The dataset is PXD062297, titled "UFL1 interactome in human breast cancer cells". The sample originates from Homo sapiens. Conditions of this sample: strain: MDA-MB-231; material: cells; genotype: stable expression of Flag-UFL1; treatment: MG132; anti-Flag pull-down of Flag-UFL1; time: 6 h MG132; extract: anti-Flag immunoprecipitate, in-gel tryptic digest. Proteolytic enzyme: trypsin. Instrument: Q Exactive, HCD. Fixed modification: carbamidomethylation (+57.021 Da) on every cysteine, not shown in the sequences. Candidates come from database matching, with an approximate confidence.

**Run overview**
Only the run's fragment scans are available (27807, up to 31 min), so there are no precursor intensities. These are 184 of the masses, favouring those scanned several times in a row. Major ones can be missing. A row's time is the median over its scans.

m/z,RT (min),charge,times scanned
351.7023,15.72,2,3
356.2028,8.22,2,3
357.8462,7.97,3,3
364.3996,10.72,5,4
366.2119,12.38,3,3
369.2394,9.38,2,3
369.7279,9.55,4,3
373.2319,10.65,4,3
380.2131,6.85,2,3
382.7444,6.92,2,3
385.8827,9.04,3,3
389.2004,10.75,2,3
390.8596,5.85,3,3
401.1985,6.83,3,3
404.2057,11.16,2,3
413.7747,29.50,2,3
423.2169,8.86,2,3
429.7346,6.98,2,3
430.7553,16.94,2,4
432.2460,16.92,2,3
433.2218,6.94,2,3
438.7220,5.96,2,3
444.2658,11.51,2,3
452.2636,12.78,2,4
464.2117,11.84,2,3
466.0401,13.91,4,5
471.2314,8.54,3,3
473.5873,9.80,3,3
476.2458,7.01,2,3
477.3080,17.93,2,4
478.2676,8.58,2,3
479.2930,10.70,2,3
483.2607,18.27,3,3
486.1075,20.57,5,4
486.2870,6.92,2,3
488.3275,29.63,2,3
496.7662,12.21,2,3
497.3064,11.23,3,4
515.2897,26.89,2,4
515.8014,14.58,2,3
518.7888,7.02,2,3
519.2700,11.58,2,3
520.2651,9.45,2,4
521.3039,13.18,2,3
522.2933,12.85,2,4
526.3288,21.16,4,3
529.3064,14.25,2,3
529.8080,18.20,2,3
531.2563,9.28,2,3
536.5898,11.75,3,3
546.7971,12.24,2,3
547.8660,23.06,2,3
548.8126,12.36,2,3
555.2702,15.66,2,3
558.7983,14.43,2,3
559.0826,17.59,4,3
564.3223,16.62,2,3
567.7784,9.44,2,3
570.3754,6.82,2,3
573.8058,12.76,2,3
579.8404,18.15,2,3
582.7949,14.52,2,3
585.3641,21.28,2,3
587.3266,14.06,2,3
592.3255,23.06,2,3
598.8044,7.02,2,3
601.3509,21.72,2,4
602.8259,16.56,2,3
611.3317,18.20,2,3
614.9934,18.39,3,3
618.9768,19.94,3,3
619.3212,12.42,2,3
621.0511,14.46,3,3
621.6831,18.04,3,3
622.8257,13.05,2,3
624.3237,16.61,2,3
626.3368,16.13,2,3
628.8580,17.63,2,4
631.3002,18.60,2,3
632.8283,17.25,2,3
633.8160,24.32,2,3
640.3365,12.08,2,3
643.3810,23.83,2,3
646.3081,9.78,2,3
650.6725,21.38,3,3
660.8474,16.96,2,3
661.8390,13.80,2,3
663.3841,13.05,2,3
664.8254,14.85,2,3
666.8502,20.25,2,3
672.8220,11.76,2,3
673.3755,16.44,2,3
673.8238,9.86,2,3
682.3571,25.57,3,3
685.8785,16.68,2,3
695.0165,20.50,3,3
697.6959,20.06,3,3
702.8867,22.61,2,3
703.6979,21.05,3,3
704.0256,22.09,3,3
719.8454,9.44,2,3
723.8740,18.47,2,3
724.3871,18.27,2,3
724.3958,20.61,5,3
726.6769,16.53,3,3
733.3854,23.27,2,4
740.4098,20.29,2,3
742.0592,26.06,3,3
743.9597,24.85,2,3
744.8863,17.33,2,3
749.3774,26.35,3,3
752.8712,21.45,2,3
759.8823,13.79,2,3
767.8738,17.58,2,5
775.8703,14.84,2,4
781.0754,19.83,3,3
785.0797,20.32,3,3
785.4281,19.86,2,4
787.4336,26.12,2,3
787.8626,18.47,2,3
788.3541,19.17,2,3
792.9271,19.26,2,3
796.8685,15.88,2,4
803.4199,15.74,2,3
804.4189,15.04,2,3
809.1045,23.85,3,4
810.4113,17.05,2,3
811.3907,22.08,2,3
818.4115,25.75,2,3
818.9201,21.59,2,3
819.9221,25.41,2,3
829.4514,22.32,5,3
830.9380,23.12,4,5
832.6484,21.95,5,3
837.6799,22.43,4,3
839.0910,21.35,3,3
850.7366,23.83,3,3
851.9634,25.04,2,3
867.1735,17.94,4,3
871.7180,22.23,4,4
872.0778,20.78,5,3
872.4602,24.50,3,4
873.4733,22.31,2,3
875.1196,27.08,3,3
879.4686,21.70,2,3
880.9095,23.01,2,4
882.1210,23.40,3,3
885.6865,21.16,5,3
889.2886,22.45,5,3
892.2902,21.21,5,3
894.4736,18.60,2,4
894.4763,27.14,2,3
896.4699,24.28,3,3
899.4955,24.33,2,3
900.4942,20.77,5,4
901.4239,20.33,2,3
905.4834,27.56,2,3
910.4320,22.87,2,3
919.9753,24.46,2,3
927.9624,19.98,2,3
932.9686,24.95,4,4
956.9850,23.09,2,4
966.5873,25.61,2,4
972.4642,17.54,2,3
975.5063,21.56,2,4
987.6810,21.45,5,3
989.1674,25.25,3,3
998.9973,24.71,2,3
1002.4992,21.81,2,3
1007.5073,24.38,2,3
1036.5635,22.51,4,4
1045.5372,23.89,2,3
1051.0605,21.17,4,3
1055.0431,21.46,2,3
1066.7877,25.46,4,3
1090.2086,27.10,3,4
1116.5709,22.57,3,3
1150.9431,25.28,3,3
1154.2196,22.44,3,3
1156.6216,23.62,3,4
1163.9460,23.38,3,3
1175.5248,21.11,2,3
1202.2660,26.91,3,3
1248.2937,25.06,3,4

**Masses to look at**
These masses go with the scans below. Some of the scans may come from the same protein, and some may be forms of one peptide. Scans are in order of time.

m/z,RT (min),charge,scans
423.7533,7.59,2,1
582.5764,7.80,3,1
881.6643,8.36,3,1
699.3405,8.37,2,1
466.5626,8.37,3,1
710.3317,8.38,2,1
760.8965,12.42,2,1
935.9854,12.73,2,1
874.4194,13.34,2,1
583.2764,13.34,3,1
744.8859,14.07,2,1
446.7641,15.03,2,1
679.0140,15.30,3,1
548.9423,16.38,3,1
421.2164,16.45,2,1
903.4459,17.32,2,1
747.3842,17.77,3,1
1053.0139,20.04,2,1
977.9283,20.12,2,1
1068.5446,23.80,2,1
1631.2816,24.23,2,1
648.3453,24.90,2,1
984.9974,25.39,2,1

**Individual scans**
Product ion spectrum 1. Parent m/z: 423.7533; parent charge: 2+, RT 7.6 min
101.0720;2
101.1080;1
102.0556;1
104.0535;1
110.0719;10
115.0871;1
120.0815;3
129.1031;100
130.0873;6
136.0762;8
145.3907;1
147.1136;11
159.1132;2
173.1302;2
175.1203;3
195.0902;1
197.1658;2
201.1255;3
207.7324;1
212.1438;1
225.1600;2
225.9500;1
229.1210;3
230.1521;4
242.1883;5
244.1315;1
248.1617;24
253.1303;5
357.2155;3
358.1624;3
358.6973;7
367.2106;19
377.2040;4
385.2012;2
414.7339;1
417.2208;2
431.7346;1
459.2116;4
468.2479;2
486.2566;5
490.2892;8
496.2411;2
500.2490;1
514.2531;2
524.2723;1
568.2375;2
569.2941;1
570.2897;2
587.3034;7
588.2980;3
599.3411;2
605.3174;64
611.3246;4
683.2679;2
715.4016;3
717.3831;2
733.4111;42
Annotated peaks:
- y1, 147.11
- y2, 248.16
- y3, 377.20
- y5, 605.32
- y6, 733.41
- y6++, 367.21
- b2, 242.19
- b5, 599.34
- y1-H2O, 129.10
- y1-NH3, 130.09
- y2-H2O, 230.15
- y5-H2O, 587.30
- y5-NH3, 588.30
- y6-H2O, 715.40
- y6-NH3++, 358.70
- b2-NH3, 225.16
- VE-CO internal, 201.13
- VE internal, 229.12
- KVE internal, 357.22
- VEE internal, 358.16
- VEET internal, 459.21
- KVEE internal, 486.26
- imm. K, 101.11
- imm. E, 102.06
Best match: LKVEETK
Match probability: 0.55
Could also be: KLVEETK (confidence 0.10)
The peaks leave doubt about the order of one residue pair.

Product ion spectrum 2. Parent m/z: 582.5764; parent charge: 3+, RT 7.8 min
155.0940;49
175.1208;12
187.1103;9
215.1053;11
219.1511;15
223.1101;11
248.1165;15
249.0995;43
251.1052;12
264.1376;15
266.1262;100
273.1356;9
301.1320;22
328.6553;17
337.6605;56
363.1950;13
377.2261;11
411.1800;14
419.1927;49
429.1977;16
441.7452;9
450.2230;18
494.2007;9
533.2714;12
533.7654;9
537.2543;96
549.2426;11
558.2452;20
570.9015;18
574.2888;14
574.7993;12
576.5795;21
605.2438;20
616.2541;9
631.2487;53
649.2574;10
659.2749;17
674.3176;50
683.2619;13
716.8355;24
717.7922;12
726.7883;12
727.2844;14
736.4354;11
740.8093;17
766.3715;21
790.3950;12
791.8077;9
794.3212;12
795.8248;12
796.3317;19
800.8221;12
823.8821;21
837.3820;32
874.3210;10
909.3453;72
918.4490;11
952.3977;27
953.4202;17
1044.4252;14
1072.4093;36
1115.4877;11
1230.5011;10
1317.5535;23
Annotated peaks:
- y3, 363.20
- y4, 450.22
- y5, 537.25
- y6, 674.32
- y6++, 337.66
- y7, 837.38
- y7++, 419.19
- y8, 952.40
- y9, 1115.49
- y9++, 558.25
- y10, 1230.50
- y11, 1317.55
- y11++, 659.27
- y12++, 740.81
- y12+++, 494.20
- b2, 266.13
- b3, 429.20
- b5, 631.25
- b6, 794.32
- b7, 909.35
- b8, 1072.41
- b9++, 605.24
- y6-H2O++, 328.66
- y9-H2O++, 549.24
- y13-H2O++, 795.82
- y13-NH3++, 796.33
- b2-H2O, 248.12
- b2-NH3, 249.10
- b3-H2O, 411.18
- b11-H2O++, 683.26
- b12-H2O++, 726.79
- b12-NH3++, 727.28
- b13-NH3++, 791.81
- precursor-H2O+++, 576.58
- YS-CO internal, 223.11
- YS internal, 251.11
- YH-CO internal, 273.14
- YH internal, 301.13
Best match: HQYSDYDYHSSSEK
Match probability: 0.99
Source protein: Tight junction protein 2 (TJP2, Q9UDY2)

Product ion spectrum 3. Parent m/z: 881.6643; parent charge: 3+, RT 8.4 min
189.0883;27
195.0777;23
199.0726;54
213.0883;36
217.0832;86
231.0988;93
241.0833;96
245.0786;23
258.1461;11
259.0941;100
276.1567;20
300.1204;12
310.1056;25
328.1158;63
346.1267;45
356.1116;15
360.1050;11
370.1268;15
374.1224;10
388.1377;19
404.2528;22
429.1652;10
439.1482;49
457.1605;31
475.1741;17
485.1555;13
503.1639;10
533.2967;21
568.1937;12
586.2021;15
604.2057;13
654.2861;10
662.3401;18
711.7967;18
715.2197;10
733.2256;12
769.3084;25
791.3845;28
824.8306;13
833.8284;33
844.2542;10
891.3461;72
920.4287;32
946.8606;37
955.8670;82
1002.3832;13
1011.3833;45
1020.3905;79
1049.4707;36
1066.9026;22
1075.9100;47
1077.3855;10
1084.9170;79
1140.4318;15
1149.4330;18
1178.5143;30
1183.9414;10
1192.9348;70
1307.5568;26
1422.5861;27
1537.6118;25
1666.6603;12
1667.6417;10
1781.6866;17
Annotated peaks:
- y2, 276.16
- y3, 404.25
- y4, 533.30
- y5, 662.34
- y6, 791.38
- y7, 920.43
- y8, 1049.47
- y9, 1178.51
- y10, 1307.56
- y10++, 654.29
- y11, 1422.59
- y11++, 711.80
- y12, 1537.61
- y12++, 769.31
- y13, 1666.66
- y13++, 833.83
- y14, 1781.69
- y14++, 891.35
- y15++, 955.87
- y16++, 1020.39
- y17++, 1084.92
- y18++, 1149.43
- b2, 259.09
- b3, 346.13
- b4, 475.17
- y2-H2O, 258.15
- y13-H2O++, 824.83
- y15-H2O++, 946.86
- y16-H2O++, 1011.38
- y17-H2O++, 1075.91
- y18-H2O++, 1140.43
- y19-H2O++, 1183.94
- b2-H2O, 241.08
- b3-H2O, 328.12
- b4-H2O, 457.16
- b5-H2O, 586.20
- a2, 231.10
- ES-CO internal, 189.09
- ES-H2O internal, 199.07
- ES internal, 217.08
- ED internal, 245.08
- EED-H2O internal, 356.11
- DED internal, 360.11
- EEE-H2O internal, 370.13
- EED internal, 374.12
- EEE internal, 388.14
- EEED internal, 503.16
Best match: EESEEEEDEDDEEEEEEEKEK
Match probability: 0.99
Source protein: Protein DEK (DEK, P35659)

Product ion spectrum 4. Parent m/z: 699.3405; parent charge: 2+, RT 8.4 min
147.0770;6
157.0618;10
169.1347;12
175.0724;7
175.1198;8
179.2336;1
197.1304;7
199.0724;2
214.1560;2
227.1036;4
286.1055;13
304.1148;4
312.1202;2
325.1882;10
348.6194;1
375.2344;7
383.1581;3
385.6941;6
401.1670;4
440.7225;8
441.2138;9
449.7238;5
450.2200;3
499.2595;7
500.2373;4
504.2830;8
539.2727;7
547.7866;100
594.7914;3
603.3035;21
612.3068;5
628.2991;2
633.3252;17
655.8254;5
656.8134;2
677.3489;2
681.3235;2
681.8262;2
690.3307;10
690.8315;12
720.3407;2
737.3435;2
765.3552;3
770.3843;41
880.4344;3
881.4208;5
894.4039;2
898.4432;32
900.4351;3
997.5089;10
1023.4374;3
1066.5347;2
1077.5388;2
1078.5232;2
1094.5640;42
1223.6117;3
Annotated peaks:
- y1, 175.12
- y3, 375.23
- y4, 504.28
- y5, 633.33
- y6, 770.38
- y6++, 385.69
- y7, 898.44
- y7++, 449.72
- y8, 997.51
- y8++, 499.26
- y9, 1094.56
- y9++, 547.79
- y10, 1223.61
- y10++, 612.31
- y11++, 655.83
- b2, 175.07
- b3, 304.11
- b4, 401.17
- b5, 500.24
- b6, 628.30
- b7, 765.36
- b8, 894.40
- b9, 1023.44
- y7-H2O, 880.43
- y7-NH3, 881.42
- y7-H2O++, 440.72
- y7-NH3++, 441.21
- y9-NH3, 1077.54
- y9-NH3++, 539.27
- y10-H2O++, 603.30
- b2-H2O, 157.06
- b3-H2O, 286.11
- b4-H2O, 383.16
- a2, 147.08
- precursor-H2O++, 690.33
- precursor-NH3++, 690.83
- PV-CO internal, 169.13
- PV internal, 197.13
- EP internal, 227.10
- PVQ internal, 325.19
Best match: SSEPVQHEESIR
Match probability: 0.99
Source protein: Tight junction protein 2 (TJP2, Q9UDY2)

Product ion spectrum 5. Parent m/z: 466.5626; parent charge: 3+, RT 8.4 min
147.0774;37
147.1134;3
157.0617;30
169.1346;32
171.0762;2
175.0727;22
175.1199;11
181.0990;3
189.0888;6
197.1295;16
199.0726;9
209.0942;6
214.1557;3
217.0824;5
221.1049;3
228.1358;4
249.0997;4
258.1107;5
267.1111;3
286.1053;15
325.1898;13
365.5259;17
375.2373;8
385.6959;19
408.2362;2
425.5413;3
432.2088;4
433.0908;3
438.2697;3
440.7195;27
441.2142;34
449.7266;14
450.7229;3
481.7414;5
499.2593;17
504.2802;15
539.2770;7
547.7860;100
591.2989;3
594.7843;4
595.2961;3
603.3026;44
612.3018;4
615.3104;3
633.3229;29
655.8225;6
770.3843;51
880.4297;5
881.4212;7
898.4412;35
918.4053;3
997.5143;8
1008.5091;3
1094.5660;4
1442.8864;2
Same neutral mass as scan 4, in a different charge state and at about the same time. Shared peaks include that scan's y7, y7++, y8, y8++, y9, y9++, y10++ and y11++.
Annotated peaks:
- y1, 175.12
- y3, 375.24
- y4, 504.28
- y5, 633.32
- y6, 770.38
- y6++, 385.70
- y7, 898.44
- y7++, 449.73
- y8, 997.51
- y8++, 499.26
- y9, 1094.57
- y9++, 547.79
- y9+++, 365.53
- y10++, 612.30
- y11++, 655.82
- b2, 175.07
- y5-H2O, 615.31
- y7-H2O, 880.43
- y7-NH3, 881.42
- y7-H2O++, 440.72
- y7-NH3++, 441.21
- y9-NH3++, 539.28
- y10-H2O++, 603.30
- b2-H2O, 157.06
- b3-H2O, 286.11
- a2, 147.08
- PV-CO internal, 169.13
- SE-CO internal, 189.09
- PV internal, 197.13
- SE-H2O internal, 199.07
- SE internal, 217.08
- VQ internal, 228.14
- HE-H2O internal, 249.10
- HE internal, 267.11
- PVQ internal, 325.19
Best match: SSEPVQHEESIR
Match probability: 0.99
Source protein: Tight junction protein 2 (TJP2, Q9UDY2)

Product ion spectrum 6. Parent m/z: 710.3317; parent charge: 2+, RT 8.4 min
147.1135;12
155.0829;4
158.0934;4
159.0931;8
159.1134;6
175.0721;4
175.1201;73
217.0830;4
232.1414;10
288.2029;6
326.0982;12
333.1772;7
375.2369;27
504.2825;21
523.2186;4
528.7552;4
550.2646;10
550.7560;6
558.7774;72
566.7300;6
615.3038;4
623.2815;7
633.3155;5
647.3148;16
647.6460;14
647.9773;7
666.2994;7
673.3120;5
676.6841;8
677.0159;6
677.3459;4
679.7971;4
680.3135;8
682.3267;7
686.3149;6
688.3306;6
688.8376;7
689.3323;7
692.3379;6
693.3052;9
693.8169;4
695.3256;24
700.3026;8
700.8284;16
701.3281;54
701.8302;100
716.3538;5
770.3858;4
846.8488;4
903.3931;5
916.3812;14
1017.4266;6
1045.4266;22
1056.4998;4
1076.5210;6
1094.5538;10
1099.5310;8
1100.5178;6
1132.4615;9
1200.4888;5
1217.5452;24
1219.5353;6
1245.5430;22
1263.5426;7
Relative to scan 4, this peptide measures about 21.98 Da heavier. The peaks in common include scan 4's b2, y1, y3, y4, y5, y6 and y9. Moved by the same mass: that scan's b3 to 326.10, b8 to 916.38, b9 to 1045.43.
Annotated peaks:
- y1, 175.12
- y2, 288.20
- y3, 375.24
- y4, 504.28
- y5, 633.32
- y6, 770.39
- y9, 1094.55
- b2, 175.07
- b3, 326.10
- b8, 916.38
- b9, 1045.43
- b9++, 523.22
- b10, 1132.46
- b10++, 566.73
- b11, 1245.54
- b11++, 623.28
- y1-NH3, 158.09
- y5-H2O, 615.30
- a9, 1017.43
- a11, 1217.55
- precursor-H2O++, 701.33
- precursor-NH3++, 701.83
Best match: SSEPVQHEESIR plus a sodium ion in place of a proton (+21.982 Da), site not determined
Match probability: 0.90
Source protein: Tight junction protein 2 (TJP2, Q9UDY2)

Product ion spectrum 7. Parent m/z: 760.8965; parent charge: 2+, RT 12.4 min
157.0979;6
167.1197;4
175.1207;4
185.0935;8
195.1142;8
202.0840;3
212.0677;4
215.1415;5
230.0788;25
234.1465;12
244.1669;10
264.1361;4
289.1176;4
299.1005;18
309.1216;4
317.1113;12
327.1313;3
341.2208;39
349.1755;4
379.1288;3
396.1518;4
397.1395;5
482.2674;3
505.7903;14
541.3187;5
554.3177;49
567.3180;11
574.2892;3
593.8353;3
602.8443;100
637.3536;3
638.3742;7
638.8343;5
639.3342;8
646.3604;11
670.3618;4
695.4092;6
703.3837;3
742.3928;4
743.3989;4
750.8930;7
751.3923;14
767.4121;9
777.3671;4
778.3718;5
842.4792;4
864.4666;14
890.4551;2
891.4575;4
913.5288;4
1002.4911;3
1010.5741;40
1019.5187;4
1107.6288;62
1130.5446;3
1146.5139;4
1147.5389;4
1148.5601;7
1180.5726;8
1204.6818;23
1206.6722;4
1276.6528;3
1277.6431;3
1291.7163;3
Annotated peaks:
- y2, 244.17
- y3, 341.22
- y5, 567.32
- y6, 695.41
- y7, 842.48
- y8, 913.53
- y9, 1010.57
- y9++, 505.79
- y10, 1107.63
- y10++, 554.32
- y11, 1204.68
- y11++, 602.84
- y12, 1291.72
- y12++, 646.36
- y13++, 703.38
- b2, 230.08
- b3, 317.11
- b11, 1180.57
- y11-H2O++, 593.84
- y12-H2O++, 637.35
- b2-H2O, 212.07
- b3-H2O, 299.10
- b4-H2O, 396.15
- b4-NH3, 397.14
- a2, 202.08
- a3, 289.12
- SP-CO internal, 157.10
- PP-CO internal, 167.12
- SP internal, 185.09
- PP internal, 195.11
- PPAFK internal, 541.32
- PPPAFK internal, 638.37
- PAFKPE internal, 670.36
Best match: DNSPPPAFKPEPPK
Match probability: 0.99
Source protein: Tight junction protein 2 (TJP2, Q9UDY2)

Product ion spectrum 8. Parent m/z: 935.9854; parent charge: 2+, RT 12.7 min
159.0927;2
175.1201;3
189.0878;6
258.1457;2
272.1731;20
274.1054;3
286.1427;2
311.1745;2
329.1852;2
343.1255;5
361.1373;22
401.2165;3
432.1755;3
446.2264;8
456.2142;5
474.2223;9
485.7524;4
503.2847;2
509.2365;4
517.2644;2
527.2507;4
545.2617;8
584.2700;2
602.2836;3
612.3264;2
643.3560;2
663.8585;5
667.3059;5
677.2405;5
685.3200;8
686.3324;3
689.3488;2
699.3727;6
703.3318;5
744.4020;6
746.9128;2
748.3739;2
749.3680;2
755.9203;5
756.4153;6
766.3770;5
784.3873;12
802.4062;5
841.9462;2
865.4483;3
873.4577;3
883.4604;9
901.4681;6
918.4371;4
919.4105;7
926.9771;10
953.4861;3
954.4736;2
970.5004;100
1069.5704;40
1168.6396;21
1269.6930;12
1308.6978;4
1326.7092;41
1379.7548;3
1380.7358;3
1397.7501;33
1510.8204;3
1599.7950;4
Annotated peaks:
- y1, 175.12
- y2, 272.17
- y3, 401.22
- y5, 643.36
- y6, 744.40
- y8, 970.50
- y9, 1069.57
- y10, 1168.64
- y11, 1269.69
- y12, 1326.71
- y12++, 663.86
- y13, 1397.75
- y13++, 699.37
- y14, 1510.82
- y14++, 755.92
- y16++, 841.95
- b2, 189.09
- b4, 361.14
- b5, 474.22
- b6, 545.26
- b7, 602.28
- b8, 703.33
- b9, 802.41
- b10, 901.47
- b16, 1599.80
- y12-H2O, 1308.70
- y14-H2O++, 746.91
- b4-H2O, 343.13
- b5-H2O, 456.21
- b6-H2O, 527.25
- b7-H2O, 584.27
- b8-H2O, 685.32
- b9-H2O, 784.39
- b10-H2O, 883.46
- a5, 446.23
- a6, 517.26
- precursor-H2O++, 926.98
- KE internal, 258.15
- TGD internal, 274.11
- GDI internal, 286.14
- AGTV internal, 329.19
- y14++ 13C, 756.42
Best match: STGDIAGTVVPETNKEPR
Match probability: 0.99
Source protein: Tight junction protein 2 (TJP2, Q9UDY2)

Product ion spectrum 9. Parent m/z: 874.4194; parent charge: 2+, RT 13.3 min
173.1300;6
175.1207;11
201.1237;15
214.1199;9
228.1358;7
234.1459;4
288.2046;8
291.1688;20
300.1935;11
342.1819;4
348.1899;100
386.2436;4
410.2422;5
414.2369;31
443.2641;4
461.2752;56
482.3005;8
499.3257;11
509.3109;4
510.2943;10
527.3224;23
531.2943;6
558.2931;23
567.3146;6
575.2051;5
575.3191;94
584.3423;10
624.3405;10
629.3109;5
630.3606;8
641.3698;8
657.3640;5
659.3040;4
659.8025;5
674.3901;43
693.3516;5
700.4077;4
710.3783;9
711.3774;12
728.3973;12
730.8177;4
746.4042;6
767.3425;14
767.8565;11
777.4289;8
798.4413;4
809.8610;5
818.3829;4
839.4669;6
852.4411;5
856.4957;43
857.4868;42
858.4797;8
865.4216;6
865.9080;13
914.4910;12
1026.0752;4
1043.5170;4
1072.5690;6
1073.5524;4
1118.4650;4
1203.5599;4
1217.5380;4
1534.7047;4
Annotated peaks:
- y1, 175.12
- y2, 288.20
- y4, 531.29
- y5, 630.36
- y6, 777.43
- y7, 914.49
- y8, 1043.52
- y9, 1203.56
- y10++, 659.30
- y12++, 767.34
- b9, 1118.47
- b10, 1217.54
- b12++, 730.82
- precursor-H2O++, 865.42
- precursor-NH3++, 865.91
- y10++ 13C, 659.80
Best match: LTSENCEHFVNELR
Match probability: 0.90
Source protein: Phospholipase A and acyltransferase 3 (PLAAT3, P53816)

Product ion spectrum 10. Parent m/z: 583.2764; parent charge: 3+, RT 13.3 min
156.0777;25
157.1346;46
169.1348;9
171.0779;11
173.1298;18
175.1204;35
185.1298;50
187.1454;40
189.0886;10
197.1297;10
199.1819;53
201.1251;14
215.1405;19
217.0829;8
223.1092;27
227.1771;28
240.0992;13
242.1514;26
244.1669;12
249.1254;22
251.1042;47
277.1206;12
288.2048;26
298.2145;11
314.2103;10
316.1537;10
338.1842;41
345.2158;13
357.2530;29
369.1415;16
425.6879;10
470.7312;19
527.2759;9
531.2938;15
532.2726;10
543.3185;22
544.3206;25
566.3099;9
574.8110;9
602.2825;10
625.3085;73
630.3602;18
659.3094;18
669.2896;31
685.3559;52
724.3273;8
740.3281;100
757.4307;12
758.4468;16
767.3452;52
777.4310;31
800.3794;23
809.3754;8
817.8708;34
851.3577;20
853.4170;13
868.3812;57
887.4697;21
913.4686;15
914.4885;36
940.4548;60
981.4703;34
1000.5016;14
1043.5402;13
The same neutral mass as scan 9, in a different charge state and at about the same time. The peaks in common include that scan's y2, y4, y5, y6, y7, y8, y10++ and y12++.
Annotated peaks:
- y1, 175.12
- y2, 288.20
- y4, 531.29
- y5, 630.36
- y6, 777.43
- y7, 914.49
- y8, 1043.54
- y9++, 602.28
- y10++, 659.31
- y12++, 767.35
- y13++, 817.87
- b2, 215.14
- b2-H2O, 197.13
- a2, 187.15
Best match: LTSENCEHFVNELR
Match probability: 0.99
Source protein: Phospholipase A and acyltransferase 3 (PLAAT3, P53816)

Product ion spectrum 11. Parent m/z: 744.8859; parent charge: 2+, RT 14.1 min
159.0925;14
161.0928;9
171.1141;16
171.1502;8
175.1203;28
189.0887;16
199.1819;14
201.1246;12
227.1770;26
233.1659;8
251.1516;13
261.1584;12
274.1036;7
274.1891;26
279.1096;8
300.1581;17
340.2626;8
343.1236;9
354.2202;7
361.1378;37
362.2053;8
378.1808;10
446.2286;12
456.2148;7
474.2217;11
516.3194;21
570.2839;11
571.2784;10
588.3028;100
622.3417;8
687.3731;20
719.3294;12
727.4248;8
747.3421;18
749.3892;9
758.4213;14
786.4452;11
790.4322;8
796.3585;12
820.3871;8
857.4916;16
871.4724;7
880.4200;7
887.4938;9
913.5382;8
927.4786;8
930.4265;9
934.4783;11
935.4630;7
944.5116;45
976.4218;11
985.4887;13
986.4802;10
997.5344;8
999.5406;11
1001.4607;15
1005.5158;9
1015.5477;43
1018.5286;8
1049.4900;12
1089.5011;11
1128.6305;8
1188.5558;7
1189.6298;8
Against scan 8, this peptide measures about 382.20 Da lighter. The peaks in common include that scan's b2, b4 and b5. Moved by the same mass: scan 8's y5 to 261.16 (y2 here), y6 to 362.21 (y3 here), y8 to 588.30 (y5 here), y9 to 687.37 (y6 here), y10 to 786.45 (y7 here).
Annotated peaks:
- y2, 261.16
- y3, 362.21
- y5, 588.30
- y6, 687.37
- y7, 786.45
- y8, 887.49
- y9, 944.51
- y10, 1015.55
- y11, 1128.63
- y12++, 622.34
- b2, 189.09
- b4, 361.14
- b5, 474.22
- y5-H2O, 570.28
- y5-NH3, 571.28
- y9-NH3, 927.48
- y10-H2O, 997.53
- b4-H2O, 343.12
- b5-H2O, 456.21
- a2, 161.09
- a5, 446.23
- TV internal, 201.12
- TGD internal, 274.10
- DIA internal, 300.16
Best match: STGDIAGTVVPETNK
Match probability: 0.99
Source protein: Tight junction protein 2 (TJP2, Q9UDY2)

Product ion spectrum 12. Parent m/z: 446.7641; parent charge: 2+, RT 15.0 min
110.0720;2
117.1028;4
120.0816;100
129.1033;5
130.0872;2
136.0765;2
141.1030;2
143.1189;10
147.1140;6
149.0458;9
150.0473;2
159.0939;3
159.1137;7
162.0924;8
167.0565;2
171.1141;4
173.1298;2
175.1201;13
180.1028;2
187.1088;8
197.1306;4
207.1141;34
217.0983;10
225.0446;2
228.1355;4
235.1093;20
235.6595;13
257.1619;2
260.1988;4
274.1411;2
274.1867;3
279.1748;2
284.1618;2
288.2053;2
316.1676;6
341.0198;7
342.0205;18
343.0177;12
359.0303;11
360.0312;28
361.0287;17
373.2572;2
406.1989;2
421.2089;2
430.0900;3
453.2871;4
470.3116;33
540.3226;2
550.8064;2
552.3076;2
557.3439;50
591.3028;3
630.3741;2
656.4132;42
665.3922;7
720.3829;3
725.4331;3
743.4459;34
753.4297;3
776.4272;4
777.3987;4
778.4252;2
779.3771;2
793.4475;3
Annotated peaks:
- y1, 147.11
- y2, 260.20
- y4, 552.31
- y5, 665.39
- y6, 793.45
- b2, 228.14
- y1-H2O, 129.10
- y1-NH3, 130.09
- y6-NH3, 776.43
- imm. Y, 136.08
Best match: VQLYELK
Match probability: 0.70
Could also be: LNLYELK (confidence 0.20)
The fragments do not clearly separate these candidates.
Source protein: Pre-mRNA-splicing factor 38B (PRPF38B, Q5VTL8), if the peptide is right

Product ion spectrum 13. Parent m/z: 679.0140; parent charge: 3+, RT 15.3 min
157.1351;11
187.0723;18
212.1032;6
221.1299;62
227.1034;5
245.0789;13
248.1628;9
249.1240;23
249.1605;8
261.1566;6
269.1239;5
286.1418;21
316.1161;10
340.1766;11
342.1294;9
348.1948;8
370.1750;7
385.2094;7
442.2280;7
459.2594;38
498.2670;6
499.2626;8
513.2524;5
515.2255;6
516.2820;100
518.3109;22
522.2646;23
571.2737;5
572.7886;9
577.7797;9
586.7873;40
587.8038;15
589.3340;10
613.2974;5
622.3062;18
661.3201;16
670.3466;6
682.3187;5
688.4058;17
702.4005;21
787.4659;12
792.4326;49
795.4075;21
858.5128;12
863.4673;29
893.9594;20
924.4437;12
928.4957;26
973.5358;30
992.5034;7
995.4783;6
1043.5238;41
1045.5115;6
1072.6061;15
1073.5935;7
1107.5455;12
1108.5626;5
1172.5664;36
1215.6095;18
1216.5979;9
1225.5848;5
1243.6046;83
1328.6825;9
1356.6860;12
Annotated peaks:
- y2, 248.16
- y4, 459.26
- y5, 516.28
- y6++, 340.18
- y7, 792.43
- y8, 863.47
- y9, 992.50
- y10, 1107.55
- y16++, 893.96
- b2, 249.12
- b4, 518.31
- b6, 702.40
- b8, 928.50
- b9, 1043.52
- b9++, 522.26
- b10, 1172.57
- b10++, 586.79
- b11, 1243.60
- b11++, 622.31
- b12, 1356.69
- y4-NH3, 442.23
- y5-H2O, 498.27
- b10-H2O++, 577.78
- b11-H2O, 1225.58
- b11-H2O++, 613.30
- a2, 221.13
- a11, 1215.61
- PN internal, 212.10
- PE internal, 227.10
- ED internal, 245.08
- GPN internal, 269.12
- DEA internal, 316.12
- PED internal, 342.13
- AIY internal, 348.19
- GPNT internal, 370.18
Best match: TFLRPSPEDEAIYGPNTK
Match probability: 0.99
Source protein: Tight junction protein 2 (TJP2, Q9UDY2)

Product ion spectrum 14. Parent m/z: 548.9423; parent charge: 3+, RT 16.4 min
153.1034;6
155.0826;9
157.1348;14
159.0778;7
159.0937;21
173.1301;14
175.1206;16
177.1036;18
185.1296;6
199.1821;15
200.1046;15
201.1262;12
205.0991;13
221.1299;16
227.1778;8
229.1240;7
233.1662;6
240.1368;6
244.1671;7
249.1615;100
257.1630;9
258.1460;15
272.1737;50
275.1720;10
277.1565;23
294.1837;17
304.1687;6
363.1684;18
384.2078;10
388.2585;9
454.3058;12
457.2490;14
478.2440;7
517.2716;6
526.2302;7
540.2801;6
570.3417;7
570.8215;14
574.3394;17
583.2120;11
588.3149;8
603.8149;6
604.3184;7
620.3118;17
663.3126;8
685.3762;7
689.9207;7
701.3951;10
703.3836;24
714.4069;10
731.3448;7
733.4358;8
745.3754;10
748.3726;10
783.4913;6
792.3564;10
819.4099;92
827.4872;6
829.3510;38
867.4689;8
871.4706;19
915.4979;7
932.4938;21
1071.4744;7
Annotated peaks:
- y2, 275.17
- y3, 388.26
- y4, 574.34
- y5, 703.38
- b3, 384.21
- b8, 829.35
- b10, 1071.47
- y2-H2O, 257.16
- y2-NH3, 258.15
- y5-H2O, 685.38
- y7-H2O++, 457.25
- imm. W, 159.09
Best match: VFHGADSDIEWLQK
Match probability: 0.90
Source protein: Exosome complex component 10 (EXOSC10, Q01780)

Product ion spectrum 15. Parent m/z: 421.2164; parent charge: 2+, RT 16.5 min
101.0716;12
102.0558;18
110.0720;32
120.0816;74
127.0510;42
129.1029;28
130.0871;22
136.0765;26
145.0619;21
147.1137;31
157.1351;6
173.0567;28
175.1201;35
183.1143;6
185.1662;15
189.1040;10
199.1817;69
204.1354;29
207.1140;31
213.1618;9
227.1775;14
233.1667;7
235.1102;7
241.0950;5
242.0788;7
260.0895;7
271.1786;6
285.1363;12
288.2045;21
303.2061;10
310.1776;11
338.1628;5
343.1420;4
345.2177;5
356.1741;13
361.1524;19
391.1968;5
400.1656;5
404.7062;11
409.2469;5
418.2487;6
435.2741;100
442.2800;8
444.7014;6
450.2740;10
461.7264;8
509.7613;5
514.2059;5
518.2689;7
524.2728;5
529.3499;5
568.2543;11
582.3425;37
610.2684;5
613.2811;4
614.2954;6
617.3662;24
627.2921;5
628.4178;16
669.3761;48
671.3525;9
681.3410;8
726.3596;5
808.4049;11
Annotated peaks:
- y1, 175.12
- y2, 288.20
- y3, 435.27
- y4, 582.34
- y5, 669.38
- b2, 173.06
- b3, 260.09
- y2-NH3, 271.18
- y3-NH3, 418.25
- b3-H2O, 242.08
- a2, 145.06
- imm. F, 120.08
Best match: GDSFFIR
Match probability: 0.98
Source protein: Tight junction protein 2 (TJP2, Q9UDY2)
Probably co-isolated: AFHPDLEFVGK/3 at m/z 420.55, with y1 147.11, y2 204.14, y3 303.21, b3 356.17, y4 450.27, b5 568.25, b6 681.34

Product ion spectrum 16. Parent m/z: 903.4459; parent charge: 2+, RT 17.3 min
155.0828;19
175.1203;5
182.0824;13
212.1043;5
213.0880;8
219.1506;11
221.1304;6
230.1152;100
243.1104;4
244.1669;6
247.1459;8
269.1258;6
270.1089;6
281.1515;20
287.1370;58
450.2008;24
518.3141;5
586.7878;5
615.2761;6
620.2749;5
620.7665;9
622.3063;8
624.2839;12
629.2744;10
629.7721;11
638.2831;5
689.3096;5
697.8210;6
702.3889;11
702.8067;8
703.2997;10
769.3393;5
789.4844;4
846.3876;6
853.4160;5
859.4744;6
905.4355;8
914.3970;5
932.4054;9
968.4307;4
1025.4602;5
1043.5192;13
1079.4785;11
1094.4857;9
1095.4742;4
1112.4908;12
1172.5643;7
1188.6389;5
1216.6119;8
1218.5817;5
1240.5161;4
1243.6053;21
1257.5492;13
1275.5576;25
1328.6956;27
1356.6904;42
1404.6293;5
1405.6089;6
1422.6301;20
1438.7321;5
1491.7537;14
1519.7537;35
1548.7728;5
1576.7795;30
Compared with scan 13, the neutral mass is about 229.14 Da lighter. The peaks in common include scan 13's b4, b9, b10, b10++, b11, b11++ and b12. Moved by the same mass: scan 13's y4 to 230.12 (y2 here), y5 to 287.14 (y3 here).
Annotated peaks:
- y2, 230.12
- y3, 287.14
- y4, 450.20
- b4, 518.31
- b9, 1043.52
- b10, 1172.56
- b10++, 586.79
- b11, 1243.61
- b11++, 622.31
- b12, 1356.69
- b13, 1519.75
- b14, 1576.78
- y2-H2O, 212.10
- y2-NH3, 213.09
- y3-H2O, 269.13
- y3-NH3, 270.11
- a2, 221.13
- a12, 1328.70
- a13, 1491.75
- a14, 1548.77
- GP internal, 155.08
Best match: TFLRPSPEDEAIYGPN
Match probability: 0.99
Source protein: Tight junction protein 2 (TJP2, Q9UDY2)

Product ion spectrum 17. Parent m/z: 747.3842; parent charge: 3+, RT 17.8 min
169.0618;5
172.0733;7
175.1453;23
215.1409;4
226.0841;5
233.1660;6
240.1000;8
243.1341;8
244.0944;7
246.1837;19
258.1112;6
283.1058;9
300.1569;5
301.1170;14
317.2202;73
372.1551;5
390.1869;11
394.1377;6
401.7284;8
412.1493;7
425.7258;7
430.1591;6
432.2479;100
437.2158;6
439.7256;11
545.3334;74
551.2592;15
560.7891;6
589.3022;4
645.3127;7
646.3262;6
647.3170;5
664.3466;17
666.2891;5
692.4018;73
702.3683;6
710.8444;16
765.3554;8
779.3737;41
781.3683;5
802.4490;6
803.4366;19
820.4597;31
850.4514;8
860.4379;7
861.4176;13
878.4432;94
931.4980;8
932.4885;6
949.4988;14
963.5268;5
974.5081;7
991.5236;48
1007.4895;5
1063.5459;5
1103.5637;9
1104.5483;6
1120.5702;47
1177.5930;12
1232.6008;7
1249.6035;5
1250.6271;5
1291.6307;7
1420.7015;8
Annotated peaks: nothing assigned
Best match: no confident match

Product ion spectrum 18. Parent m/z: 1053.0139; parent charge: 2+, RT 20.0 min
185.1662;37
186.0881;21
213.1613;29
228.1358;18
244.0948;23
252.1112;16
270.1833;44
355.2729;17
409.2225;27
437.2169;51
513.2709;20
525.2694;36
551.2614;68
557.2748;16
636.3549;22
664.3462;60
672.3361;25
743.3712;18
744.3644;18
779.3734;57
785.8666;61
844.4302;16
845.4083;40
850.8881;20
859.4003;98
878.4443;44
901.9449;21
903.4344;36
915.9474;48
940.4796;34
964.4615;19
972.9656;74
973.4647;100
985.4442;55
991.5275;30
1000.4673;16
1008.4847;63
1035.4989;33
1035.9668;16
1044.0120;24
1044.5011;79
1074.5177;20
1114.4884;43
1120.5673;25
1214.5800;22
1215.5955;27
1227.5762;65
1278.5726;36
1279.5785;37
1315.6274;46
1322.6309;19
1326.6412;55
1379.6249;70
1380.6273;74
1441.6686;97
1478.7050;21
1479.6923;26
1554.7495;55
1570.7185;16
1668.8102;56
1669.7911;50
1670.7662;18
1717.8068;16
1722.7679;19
Annotated peaks:
- y5, 525.27
- y6, 672.34
- y7, 743.37
- y8, 844.43
- y9, 973.46
- y10, 1074.52
- y12, 1278.57
- y13, 1379.62
- y14, 1478.71
- y16, 1722.77
- b2, 213.16
- b3, 270.18
- y12-CH4SO, 1214.58
- y13-CH4SO, 1315.63
- a2, 185.17
- precursor-H2O++, 1044.01
- precursor-NH3++, 1044.50
- y12 13C, 1279.58
- y13 13C, 1380.63
Best match: IVGLDQ(+0.98)VTGM(+15.99)TETAFGSAYK
Match probability: 0.95
Source protein: Myosin-10 (MYH10, P35580)

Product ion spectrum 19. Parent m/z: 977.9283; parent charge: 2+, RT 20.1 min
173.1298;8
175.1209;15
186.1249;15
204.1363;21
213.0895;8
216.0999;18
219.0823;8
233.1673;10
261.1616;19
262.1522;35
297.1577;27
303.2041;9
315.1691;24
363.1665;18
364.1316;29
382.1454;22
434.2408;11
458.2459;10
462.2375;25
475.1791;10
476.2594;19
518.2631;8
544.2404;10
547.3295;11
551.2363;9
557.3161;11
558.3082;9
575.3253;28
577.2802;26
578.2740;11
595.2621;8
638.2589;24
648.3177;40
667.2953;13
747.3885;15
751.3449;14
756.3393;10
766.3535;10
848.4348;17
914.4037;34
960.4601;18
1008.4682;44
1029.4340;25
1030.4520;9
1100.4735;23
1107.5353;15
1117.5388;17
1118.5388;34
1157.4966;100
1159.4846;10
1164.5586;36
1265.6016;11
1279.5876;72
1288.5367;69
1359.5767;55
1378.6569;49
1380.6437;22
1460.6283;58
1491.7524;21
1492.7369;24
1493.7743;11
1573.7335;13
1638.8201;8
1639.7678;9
Annotated peaks: nothing assigned
Best match: no confident match

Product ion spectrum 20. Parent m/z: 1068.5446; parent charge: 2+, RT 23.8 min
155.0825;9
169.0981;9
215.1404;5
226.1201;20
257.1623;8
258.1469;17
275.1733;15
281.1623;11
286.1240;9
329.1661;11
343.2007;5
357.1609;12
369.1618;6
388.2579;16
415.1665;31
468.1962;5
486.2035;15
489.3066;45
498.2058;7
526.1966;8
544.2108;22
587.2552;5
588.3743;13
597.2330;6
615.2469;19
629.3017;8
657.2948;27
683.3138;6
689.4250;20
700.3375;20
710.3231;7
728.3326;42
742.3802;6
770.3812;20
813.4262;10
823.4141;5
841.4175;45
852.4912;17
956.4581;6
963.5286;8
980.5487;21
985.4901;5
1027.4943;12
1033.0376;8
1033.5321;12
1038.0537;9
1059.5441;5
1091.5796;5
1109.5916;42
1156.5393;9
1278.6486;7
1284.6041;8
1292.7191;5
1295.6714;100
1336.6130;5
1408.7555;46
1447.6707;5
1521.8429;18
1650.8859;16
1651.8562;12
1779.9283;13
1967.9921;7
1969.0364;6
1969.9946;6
Annotated peaks:
- y2, 275.17
- y3, 388.26
- y4, 489.31
- y5, 588.37
- y6, 689.43
- y7, 852.49
- y8, 980.55
- y9, 1109.59
- y10, 1295.67
- y11, 1408.76
- y12, 1521.84
- y13, 1650.89
- y14, 1779.93
- y16, 1967.99
- b2, 169.10
- b3, 226.12
- b4, 357.16
- b5, 486.20
- b6, 615.25
- b7, 728.33
- b8, 841.42
- b9, 1027.49
- b10, 1156.54
- b11, 1284.60
- b12, 1447.67
- y2-H2O, 257.16
- y2-NH3, 258.15
- y8-NH3, 963.53
- y9-H2O, 1091.58
- y10-NH3, 1278.65
- b5-H2O, 468.20
- b6-H2O, 597.23
- b7-H2O, 710.32
- b8-H2O, 823.41
- a4, 329.17
- a6, 587.26
- a7, 700.34
- a8, 813.43
- precursor-H2O++, 1059.54
- PG internal, 155.08
- TL internal, 215.14
- PGM internal, 286.12
- TLQ internal, 343.20
- PGME internal, 415.17
- PGMEE internal, 544.21
- PGMEEL internal, 657.29
Best match: APGMEELIWEQYTVTLQK
Match probability: 0.99
Source protein: Tight junction protein 2 (TJP2, Q9UDY2)

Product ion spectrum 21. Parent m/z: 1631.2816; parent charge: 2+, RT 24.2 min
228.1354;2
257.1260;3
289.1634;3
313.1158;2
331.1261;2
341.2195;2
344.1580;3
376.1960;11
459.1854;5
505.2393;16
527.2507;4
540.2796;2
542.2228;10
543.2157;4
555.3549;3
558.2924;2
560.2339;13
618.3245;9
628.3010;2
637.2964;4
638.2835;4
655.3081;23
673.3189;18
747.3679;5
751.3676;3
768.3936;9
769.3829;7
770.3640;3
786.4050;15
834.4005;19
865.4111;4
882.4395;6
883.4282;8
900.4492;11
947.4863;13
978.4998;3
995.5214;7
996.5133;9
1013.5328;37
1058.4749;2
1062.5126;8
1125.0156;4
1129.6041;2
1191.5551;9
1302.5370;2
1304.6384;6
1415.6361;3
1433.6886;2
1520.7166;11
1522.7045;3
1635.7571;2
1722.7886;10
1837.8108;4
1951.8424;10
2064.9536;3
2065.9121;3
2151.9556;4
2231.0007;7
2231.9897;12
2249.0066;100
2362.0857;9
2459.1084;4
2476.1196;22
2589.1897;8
Annotated peaks:
- y2, 289.16
- y3, 376.20
- y4, 505.24
- y5, 618.32
- y6, 747.37
- y7, 834.40
- y8, 947.49
- y9, 1062.51
- y10, 1191.56
- y11, 1304.64
- y12, 1433.69
- y13, 1520.72
- y14, 1635.76
- y15, 1722.79
- y16, 1837.81
- y17, 1951.84
- y18, 2064.95
- y19, 2151.96
- y20, 2249.01
- y20++, 1125.02
- y21, 2362.09
- b3, 331.13
- b4, 459.19
- b5, 560.23
- b6, 673.32
- b7, 786.41
- b8, 900.45
- b9, 1013.53
- y20-H2O, 2231.00
- y20-NH3, 2231.99
- y22-NH3, 2459.11
- b3-H2O, 313.12
- b5-H2O, 542.22
- b6-H2O, 655.31
- b7-H2O, 768.39
- b7-NH3, 769.38
- b8-H2O, 882.44
- b8-NH3, 883.43
- b9-H2O, 995.52
- b9-NH3, 996.51
- IN internal, 228.14
- QQ internal, 257.13
- LIN internal, 341.22
- SQQ internal, 344.16
- PSLND internal, 527.25
Best match: DSQQTLINIPSLNDSDSEIEDISEIESNR
Match probability: 0.99
Source protein: Tight junction protein 2 (TJP2, Q9UDY2)

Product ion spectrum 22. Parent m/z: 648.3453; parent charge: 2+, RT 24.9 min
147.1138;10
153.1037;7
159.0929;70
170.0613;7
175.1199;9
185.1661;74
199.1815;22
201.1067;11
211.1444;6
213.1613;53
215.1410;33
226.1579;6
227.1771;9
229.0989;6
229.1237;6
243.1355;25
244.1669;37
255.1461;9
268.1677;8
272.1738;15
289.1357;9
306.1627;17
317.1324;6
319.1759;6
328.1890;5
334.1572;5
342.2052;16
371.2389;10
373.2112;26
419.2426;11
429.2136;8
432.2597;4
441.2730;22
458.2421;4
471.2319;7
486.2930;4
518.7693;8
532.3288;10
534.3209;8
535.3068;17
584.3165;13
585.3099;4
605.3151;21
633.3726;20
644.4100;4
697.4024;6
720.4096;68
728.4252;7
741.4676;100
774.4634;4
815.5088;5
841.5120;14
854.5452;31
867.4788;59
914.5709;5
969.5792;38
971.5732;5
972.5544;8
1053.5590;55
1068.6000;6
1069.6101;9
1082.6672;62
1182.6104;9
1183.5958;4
Annotated peaks:
- y1, 175.12
- y2, 272.17
- y3, 419.24
- y4, 532.33
- y5, 633.37
- y6, 720.41
- y7, 867.48
- y8, 1053.56
- y9, 1182.61
- b2, 243.14
- b3, 429.21
- y2-NH3, 255.15
- y8-NH3++, 518.77
- a2, 215.14
- imm. W, 159.09
Best match: LEWFSTLFPR
Match probability: 0.99
Source protein: Pre-mRNA-splicing factor 38B (PRPF38B, Q5VTL8)

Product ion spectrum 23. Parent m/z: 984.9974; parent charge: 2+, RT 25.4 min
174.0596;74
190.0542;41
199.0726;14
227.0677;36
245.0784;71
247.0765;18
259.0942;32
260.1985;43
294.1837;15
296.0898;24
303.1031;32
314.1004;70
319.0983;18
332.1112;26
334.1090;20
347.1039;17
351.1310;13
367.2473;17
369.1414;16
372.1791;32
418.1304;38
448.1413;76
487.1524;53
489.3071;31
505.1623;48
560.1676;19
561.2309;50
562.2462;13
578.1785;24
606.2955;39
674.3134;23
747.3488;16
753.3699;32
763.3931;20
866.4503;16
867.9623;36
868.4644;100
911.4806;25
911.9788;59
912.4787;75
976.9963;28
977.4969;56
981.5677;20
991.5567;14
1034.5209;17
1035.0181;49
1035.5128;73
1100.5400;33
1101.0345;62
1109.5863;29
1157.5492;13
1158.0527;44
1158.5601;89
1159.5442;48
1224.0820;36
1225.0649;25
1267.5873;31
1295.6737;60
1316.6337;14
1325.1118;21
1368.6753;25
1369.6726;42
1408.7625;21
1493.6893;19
Relative to scan 20, the neutral mass is about 167.09 Da lighter. The peaks in common include that scan's y4, y9, y10 and y11. Moved by the same mass: scan 20's b6 to 448.14 (b3 here), b7 to 561.23 (b4 here), b8 to 674.31 (b5 here).
Annotated peaks:
- y4, 489.31
- y9, 1109.59
- y10, 1295.67
- y11, 1408.76
- b1, 190.05
- b2, 319.10
- b3, 448.14
- b4, 561.23
- b5, 674.31
Best match: (+42.01)-M(+15.99)EELIWEQYTVTLQK
Match probability: 0.90
Source protein: Tight junction protein 2 (TJP2, Q9UDY2)

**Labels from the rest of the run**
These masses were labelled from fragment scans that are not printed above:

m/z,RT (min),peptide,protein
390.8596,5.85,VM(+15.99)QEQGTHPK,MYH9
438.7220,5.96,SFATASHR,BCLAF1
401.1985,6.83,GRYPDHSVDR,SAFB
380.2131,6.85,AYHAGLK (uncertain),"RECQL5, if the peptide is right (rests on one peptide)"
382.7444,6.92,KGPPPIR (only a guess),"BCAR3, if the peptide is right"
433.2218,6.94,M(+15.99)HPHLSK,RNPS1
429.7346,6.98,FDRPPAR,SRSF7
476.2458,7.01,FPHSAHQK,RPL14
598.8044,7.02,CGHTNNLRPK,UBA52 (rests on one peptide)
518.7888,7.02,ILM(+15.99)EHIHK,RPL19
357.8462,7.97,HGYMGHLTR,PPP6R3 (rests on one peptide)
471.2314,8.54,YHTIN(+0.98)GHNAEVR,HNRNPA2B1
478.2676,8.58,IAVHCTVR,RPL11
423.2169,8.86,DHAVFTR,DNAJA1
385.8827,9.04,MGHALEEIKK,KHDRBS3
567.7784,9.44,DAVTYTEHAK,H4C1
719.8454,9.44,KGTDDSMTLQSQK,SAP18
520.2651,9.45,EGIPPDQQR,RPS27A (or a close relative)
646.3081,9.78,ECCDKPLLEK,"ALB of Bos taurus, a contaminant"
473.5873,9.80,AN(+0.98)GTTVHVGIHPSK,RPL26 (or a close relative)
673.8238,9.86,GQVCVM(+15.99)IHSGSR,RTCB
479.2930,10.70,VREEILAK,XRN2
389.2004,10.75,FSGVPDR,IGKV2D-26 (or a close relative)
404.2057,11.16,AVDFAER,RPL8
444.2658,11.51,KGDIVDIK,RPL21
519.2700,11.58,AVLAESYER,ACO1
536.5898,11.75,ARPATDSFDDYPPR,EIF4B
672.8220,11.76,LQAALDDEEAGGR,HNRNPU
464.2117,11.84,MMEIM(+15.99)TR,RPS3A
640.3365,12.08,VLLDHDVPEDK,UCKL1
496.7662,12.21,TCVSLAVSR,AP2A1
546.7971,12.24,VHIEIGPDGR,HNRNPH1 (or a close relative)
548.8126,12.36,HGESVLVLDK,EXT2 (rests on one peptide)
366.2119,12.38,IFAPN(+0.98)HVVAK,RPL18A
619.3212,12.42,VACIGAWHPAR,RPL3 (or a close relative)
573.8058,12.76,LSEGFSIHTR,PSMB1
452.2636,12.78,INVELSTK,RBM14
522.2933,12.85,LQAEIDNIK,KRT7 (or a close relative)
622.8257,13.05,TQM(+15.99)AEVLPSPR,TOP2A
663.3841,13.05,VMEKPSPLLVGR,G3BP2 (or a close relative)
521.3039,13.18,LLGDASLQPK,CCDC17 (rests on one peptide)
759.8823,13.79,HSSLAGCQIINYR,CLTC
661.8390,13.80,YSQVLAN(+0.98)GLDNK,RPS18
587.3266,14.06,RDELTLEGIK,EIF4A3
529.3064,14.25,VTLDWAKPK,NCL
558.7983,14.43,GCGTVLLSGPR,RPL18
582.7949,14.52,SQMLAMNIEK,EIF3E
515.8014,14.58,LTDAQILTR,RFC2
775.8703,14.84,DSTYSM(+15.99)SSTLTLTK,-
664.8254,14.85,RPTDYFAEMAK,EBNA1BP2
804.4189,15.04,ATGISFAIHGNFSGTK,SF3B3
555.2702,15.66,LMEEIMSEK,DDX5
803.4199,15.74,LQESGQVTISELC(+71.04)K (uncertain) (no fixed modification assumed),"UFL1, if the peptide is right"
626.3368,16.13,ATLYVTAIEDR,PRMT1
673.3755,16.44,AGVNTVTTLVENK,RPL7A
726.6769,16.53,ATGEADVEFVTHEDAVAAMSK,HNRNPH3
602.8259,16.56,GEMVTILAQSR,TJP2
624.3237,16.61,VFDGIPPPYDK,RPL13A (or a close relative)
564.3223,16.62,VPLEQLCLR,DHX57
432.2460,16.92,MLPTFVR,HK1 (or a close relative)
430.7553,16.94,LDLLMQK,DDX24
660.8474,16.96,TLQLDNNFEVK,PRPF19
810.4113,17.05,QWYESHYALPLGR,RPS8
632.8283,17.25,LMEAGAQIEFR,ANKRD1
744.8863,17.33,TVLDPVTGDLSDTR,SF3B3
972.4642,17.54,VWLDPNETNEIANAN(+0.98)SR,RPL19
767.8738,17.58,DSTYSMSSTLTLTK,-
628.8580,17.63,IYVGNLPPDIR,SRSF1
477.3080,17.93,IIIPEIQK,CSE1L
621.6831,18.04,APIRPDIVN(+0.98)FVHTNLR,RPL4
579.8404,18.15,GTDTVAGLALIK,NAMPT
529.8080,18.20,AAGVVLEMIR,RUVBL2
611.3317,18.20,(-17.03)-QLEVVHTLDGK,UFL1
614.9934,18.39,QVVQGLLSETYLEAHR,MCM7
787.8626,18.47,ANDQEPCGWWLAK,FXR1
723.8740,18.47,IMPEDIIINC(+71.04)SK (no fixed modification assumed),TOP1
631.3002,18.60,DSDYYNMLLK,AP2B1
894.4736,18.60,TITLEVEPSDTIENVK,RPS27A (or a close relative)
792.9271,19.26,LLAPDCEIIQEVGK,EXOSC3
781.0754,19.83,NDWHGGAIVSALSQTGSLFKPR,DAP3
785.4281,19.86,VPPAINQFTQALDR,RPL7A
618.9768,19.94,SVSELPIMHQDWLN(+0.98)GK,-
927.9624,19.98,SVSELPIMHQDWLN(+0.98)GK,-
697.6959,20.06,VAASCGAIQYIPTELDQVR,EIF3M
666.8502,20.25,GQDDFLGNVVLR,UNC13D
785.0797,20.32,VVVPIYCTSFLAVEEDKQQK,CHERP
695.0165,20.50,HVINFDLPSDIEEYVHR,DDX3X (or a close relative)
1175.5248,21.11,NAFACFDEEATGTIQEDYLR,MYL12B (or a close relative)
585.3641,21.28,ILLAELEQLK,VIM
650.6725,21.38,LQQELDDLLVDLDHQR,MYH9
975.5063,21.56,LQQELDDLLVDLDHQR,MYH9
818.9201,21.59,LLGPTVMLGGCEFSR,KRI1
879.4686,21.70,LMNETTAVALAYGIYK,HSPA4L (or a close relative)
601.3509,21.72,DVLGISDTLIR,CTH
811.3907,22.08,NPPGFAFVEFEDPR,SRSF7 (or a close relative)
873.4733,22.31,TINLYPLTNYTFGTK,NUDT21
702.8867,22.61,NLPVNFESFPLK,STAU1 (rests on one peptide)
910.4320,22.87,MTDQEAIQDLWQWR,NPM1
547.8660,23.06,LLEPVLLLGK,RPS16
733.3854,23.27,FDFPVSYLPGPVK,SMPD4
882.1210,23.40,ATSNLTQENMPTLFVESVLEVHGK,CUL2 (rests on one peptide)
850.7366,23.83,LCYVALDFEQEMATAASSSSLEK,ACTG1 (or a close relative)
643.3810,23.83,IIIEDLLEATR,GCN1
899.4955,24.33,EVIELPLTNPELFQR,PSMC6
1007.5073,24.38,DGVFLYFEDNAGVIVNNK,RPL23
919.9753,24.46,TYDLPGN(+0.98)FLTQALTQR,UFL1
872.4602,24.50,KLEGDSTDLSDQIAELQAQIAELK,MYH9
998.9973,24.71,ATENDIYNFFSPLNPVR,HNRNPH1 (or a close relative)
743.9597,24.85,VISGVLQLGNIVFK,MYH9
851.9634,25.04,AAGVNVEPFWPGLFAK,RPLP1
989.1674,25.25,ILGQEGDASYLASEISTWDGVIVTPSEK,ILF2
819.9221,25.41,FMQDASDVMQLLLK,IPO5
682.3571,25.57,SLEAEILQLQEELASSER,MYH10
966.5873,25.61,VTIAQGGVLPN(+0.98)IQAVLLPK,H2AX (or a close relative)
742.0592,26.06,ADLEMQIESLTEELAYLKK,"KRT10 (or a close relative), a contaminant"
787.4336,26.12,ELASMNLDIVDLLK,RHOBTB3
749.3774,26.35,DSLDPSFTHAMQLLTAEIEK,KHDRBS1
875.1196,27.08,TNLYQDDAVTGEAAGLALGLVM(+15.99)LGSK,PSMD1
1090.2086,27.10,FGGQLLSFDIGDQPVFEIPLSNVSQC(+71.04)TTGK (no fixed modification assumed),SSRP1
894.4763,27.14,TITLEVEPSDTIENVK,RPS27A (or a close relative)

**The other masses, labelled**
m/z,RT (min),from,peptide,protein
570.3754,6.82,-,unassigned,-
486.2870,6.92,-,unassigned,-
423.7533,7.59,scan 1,LKVEETK (uncertain),-
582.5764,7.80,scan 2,HQYSDYDYHSSSEK,TJP2
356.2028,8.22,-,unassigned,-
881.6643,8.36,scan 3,EESEEEEDEDDEEEEEEEKEK,DEK
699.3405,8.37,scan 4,SSEPVQHEESIR,TJP2
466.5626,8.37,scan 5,SSEPVQHEESIR,TJP2
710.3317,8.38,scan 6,"SSEPVQHEESIR plus a sodium ion in place of a proton (+21.982 Da), site not determined",TJP2
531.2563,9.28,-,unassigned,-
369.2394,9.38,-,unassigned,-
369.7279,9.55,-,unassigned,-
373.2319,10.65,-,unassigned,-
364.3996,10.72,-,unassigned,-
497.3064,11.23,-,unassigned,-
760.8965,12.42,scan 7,DNSPPPAFKPEPPK,TJP2
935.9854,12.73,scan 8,STGDIAGTVVPETNKEPR,TJP2
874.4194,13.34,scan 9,LTSENCEHFVNELR,PLAAT3
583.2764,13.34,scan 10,LTSENCEHFVNELR,PLAAT3
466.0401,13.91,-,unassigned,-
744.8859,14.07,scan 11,STGDIAGTVVPETNK,TJP2
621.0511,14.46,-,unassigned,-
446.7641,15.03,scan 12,VQLYELK (uncertain),"PRPF38B, if the peptide is right"
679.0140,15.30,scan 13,TFLRPSPEDEAIYGPNTK,TJP2
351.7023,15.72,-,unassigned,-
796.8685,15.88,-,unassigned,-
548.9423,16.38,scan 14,VFHGADSDIEWLQK,EXOSC10
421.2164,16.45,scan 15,GDSFFIR,TJP2
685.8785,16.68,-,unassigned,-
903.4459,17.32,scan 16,TFLRPSPEDEAIYGPN,TJP2
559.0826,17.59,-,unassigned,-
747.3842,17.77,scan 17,unassigned,-
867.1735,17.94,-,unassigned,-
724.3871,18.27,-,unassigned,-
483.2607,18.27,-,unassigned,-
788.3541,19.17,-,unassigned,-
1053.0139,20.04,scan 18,IVGLDQ(+0.98)VTGM(+15.99)TETAFGSAYK,MYH10
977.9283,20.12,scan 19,unassigned,-
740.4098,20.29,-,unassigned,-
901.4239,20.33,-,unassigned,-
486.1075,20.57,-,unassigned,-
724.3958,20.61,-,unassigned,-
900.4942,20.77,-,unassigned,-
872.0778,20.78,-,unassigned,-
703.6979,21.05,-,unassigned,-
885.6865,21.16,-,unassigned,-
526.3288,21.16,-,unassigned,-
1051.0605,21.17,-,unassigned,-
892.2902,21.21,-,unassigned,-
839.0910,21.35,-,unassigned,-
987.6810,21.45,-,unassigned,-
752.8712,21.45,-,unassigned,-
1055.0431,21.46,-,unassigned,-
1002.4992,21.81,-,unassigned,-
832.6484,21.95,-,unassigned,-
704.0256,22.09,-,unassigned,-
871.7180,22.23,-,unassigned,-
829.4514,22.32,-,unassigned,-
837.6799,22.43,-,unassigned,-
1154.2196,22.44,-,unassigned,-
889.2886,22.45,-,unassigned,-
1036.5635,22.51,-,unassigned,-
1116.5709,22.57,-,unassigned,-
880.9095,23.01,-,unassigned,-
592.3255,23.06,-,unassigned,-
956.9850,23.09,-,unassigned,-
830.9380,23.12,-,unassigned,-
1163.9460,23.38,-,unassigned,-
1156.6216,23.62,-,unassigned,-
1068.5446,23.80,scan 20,APGMEELIWEQYTVTLQK,TJP2
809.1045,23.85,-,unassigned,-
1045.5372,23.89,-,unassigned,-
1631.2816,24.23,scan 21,DSQQTLINIPSLNDSDSEIEDISEIESNR,TJP2
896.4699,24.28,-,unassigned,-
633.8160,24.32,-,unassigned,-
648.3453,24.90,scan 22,LEWFSTLFPR,PRPF38B
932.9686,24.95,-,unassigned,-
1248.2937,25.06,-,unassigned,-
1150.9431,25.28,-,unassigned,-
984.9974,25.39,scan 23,(+42.01)-M(+15.99)EELIWEQYTVTLQK,TJP2
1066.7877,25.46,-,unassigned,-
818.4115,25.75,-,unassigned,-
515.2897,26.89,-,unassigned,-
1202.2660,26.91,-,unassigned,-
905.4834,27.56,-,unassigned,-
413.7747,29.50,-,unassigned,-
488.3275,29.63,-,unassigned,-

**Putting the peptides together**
- Scans 2, 4, 5, 6, 7, 8, 11, 13, 15, 16, 20, 21 and 23: 11 peptides of Tight junction protein 2 (TJP2, Q9UDY2). These scans cover residues 21-38, 384-412, 421-434, 461-478, 494-511, 604-610, 952-963 and 984-997 of its 1190 residues.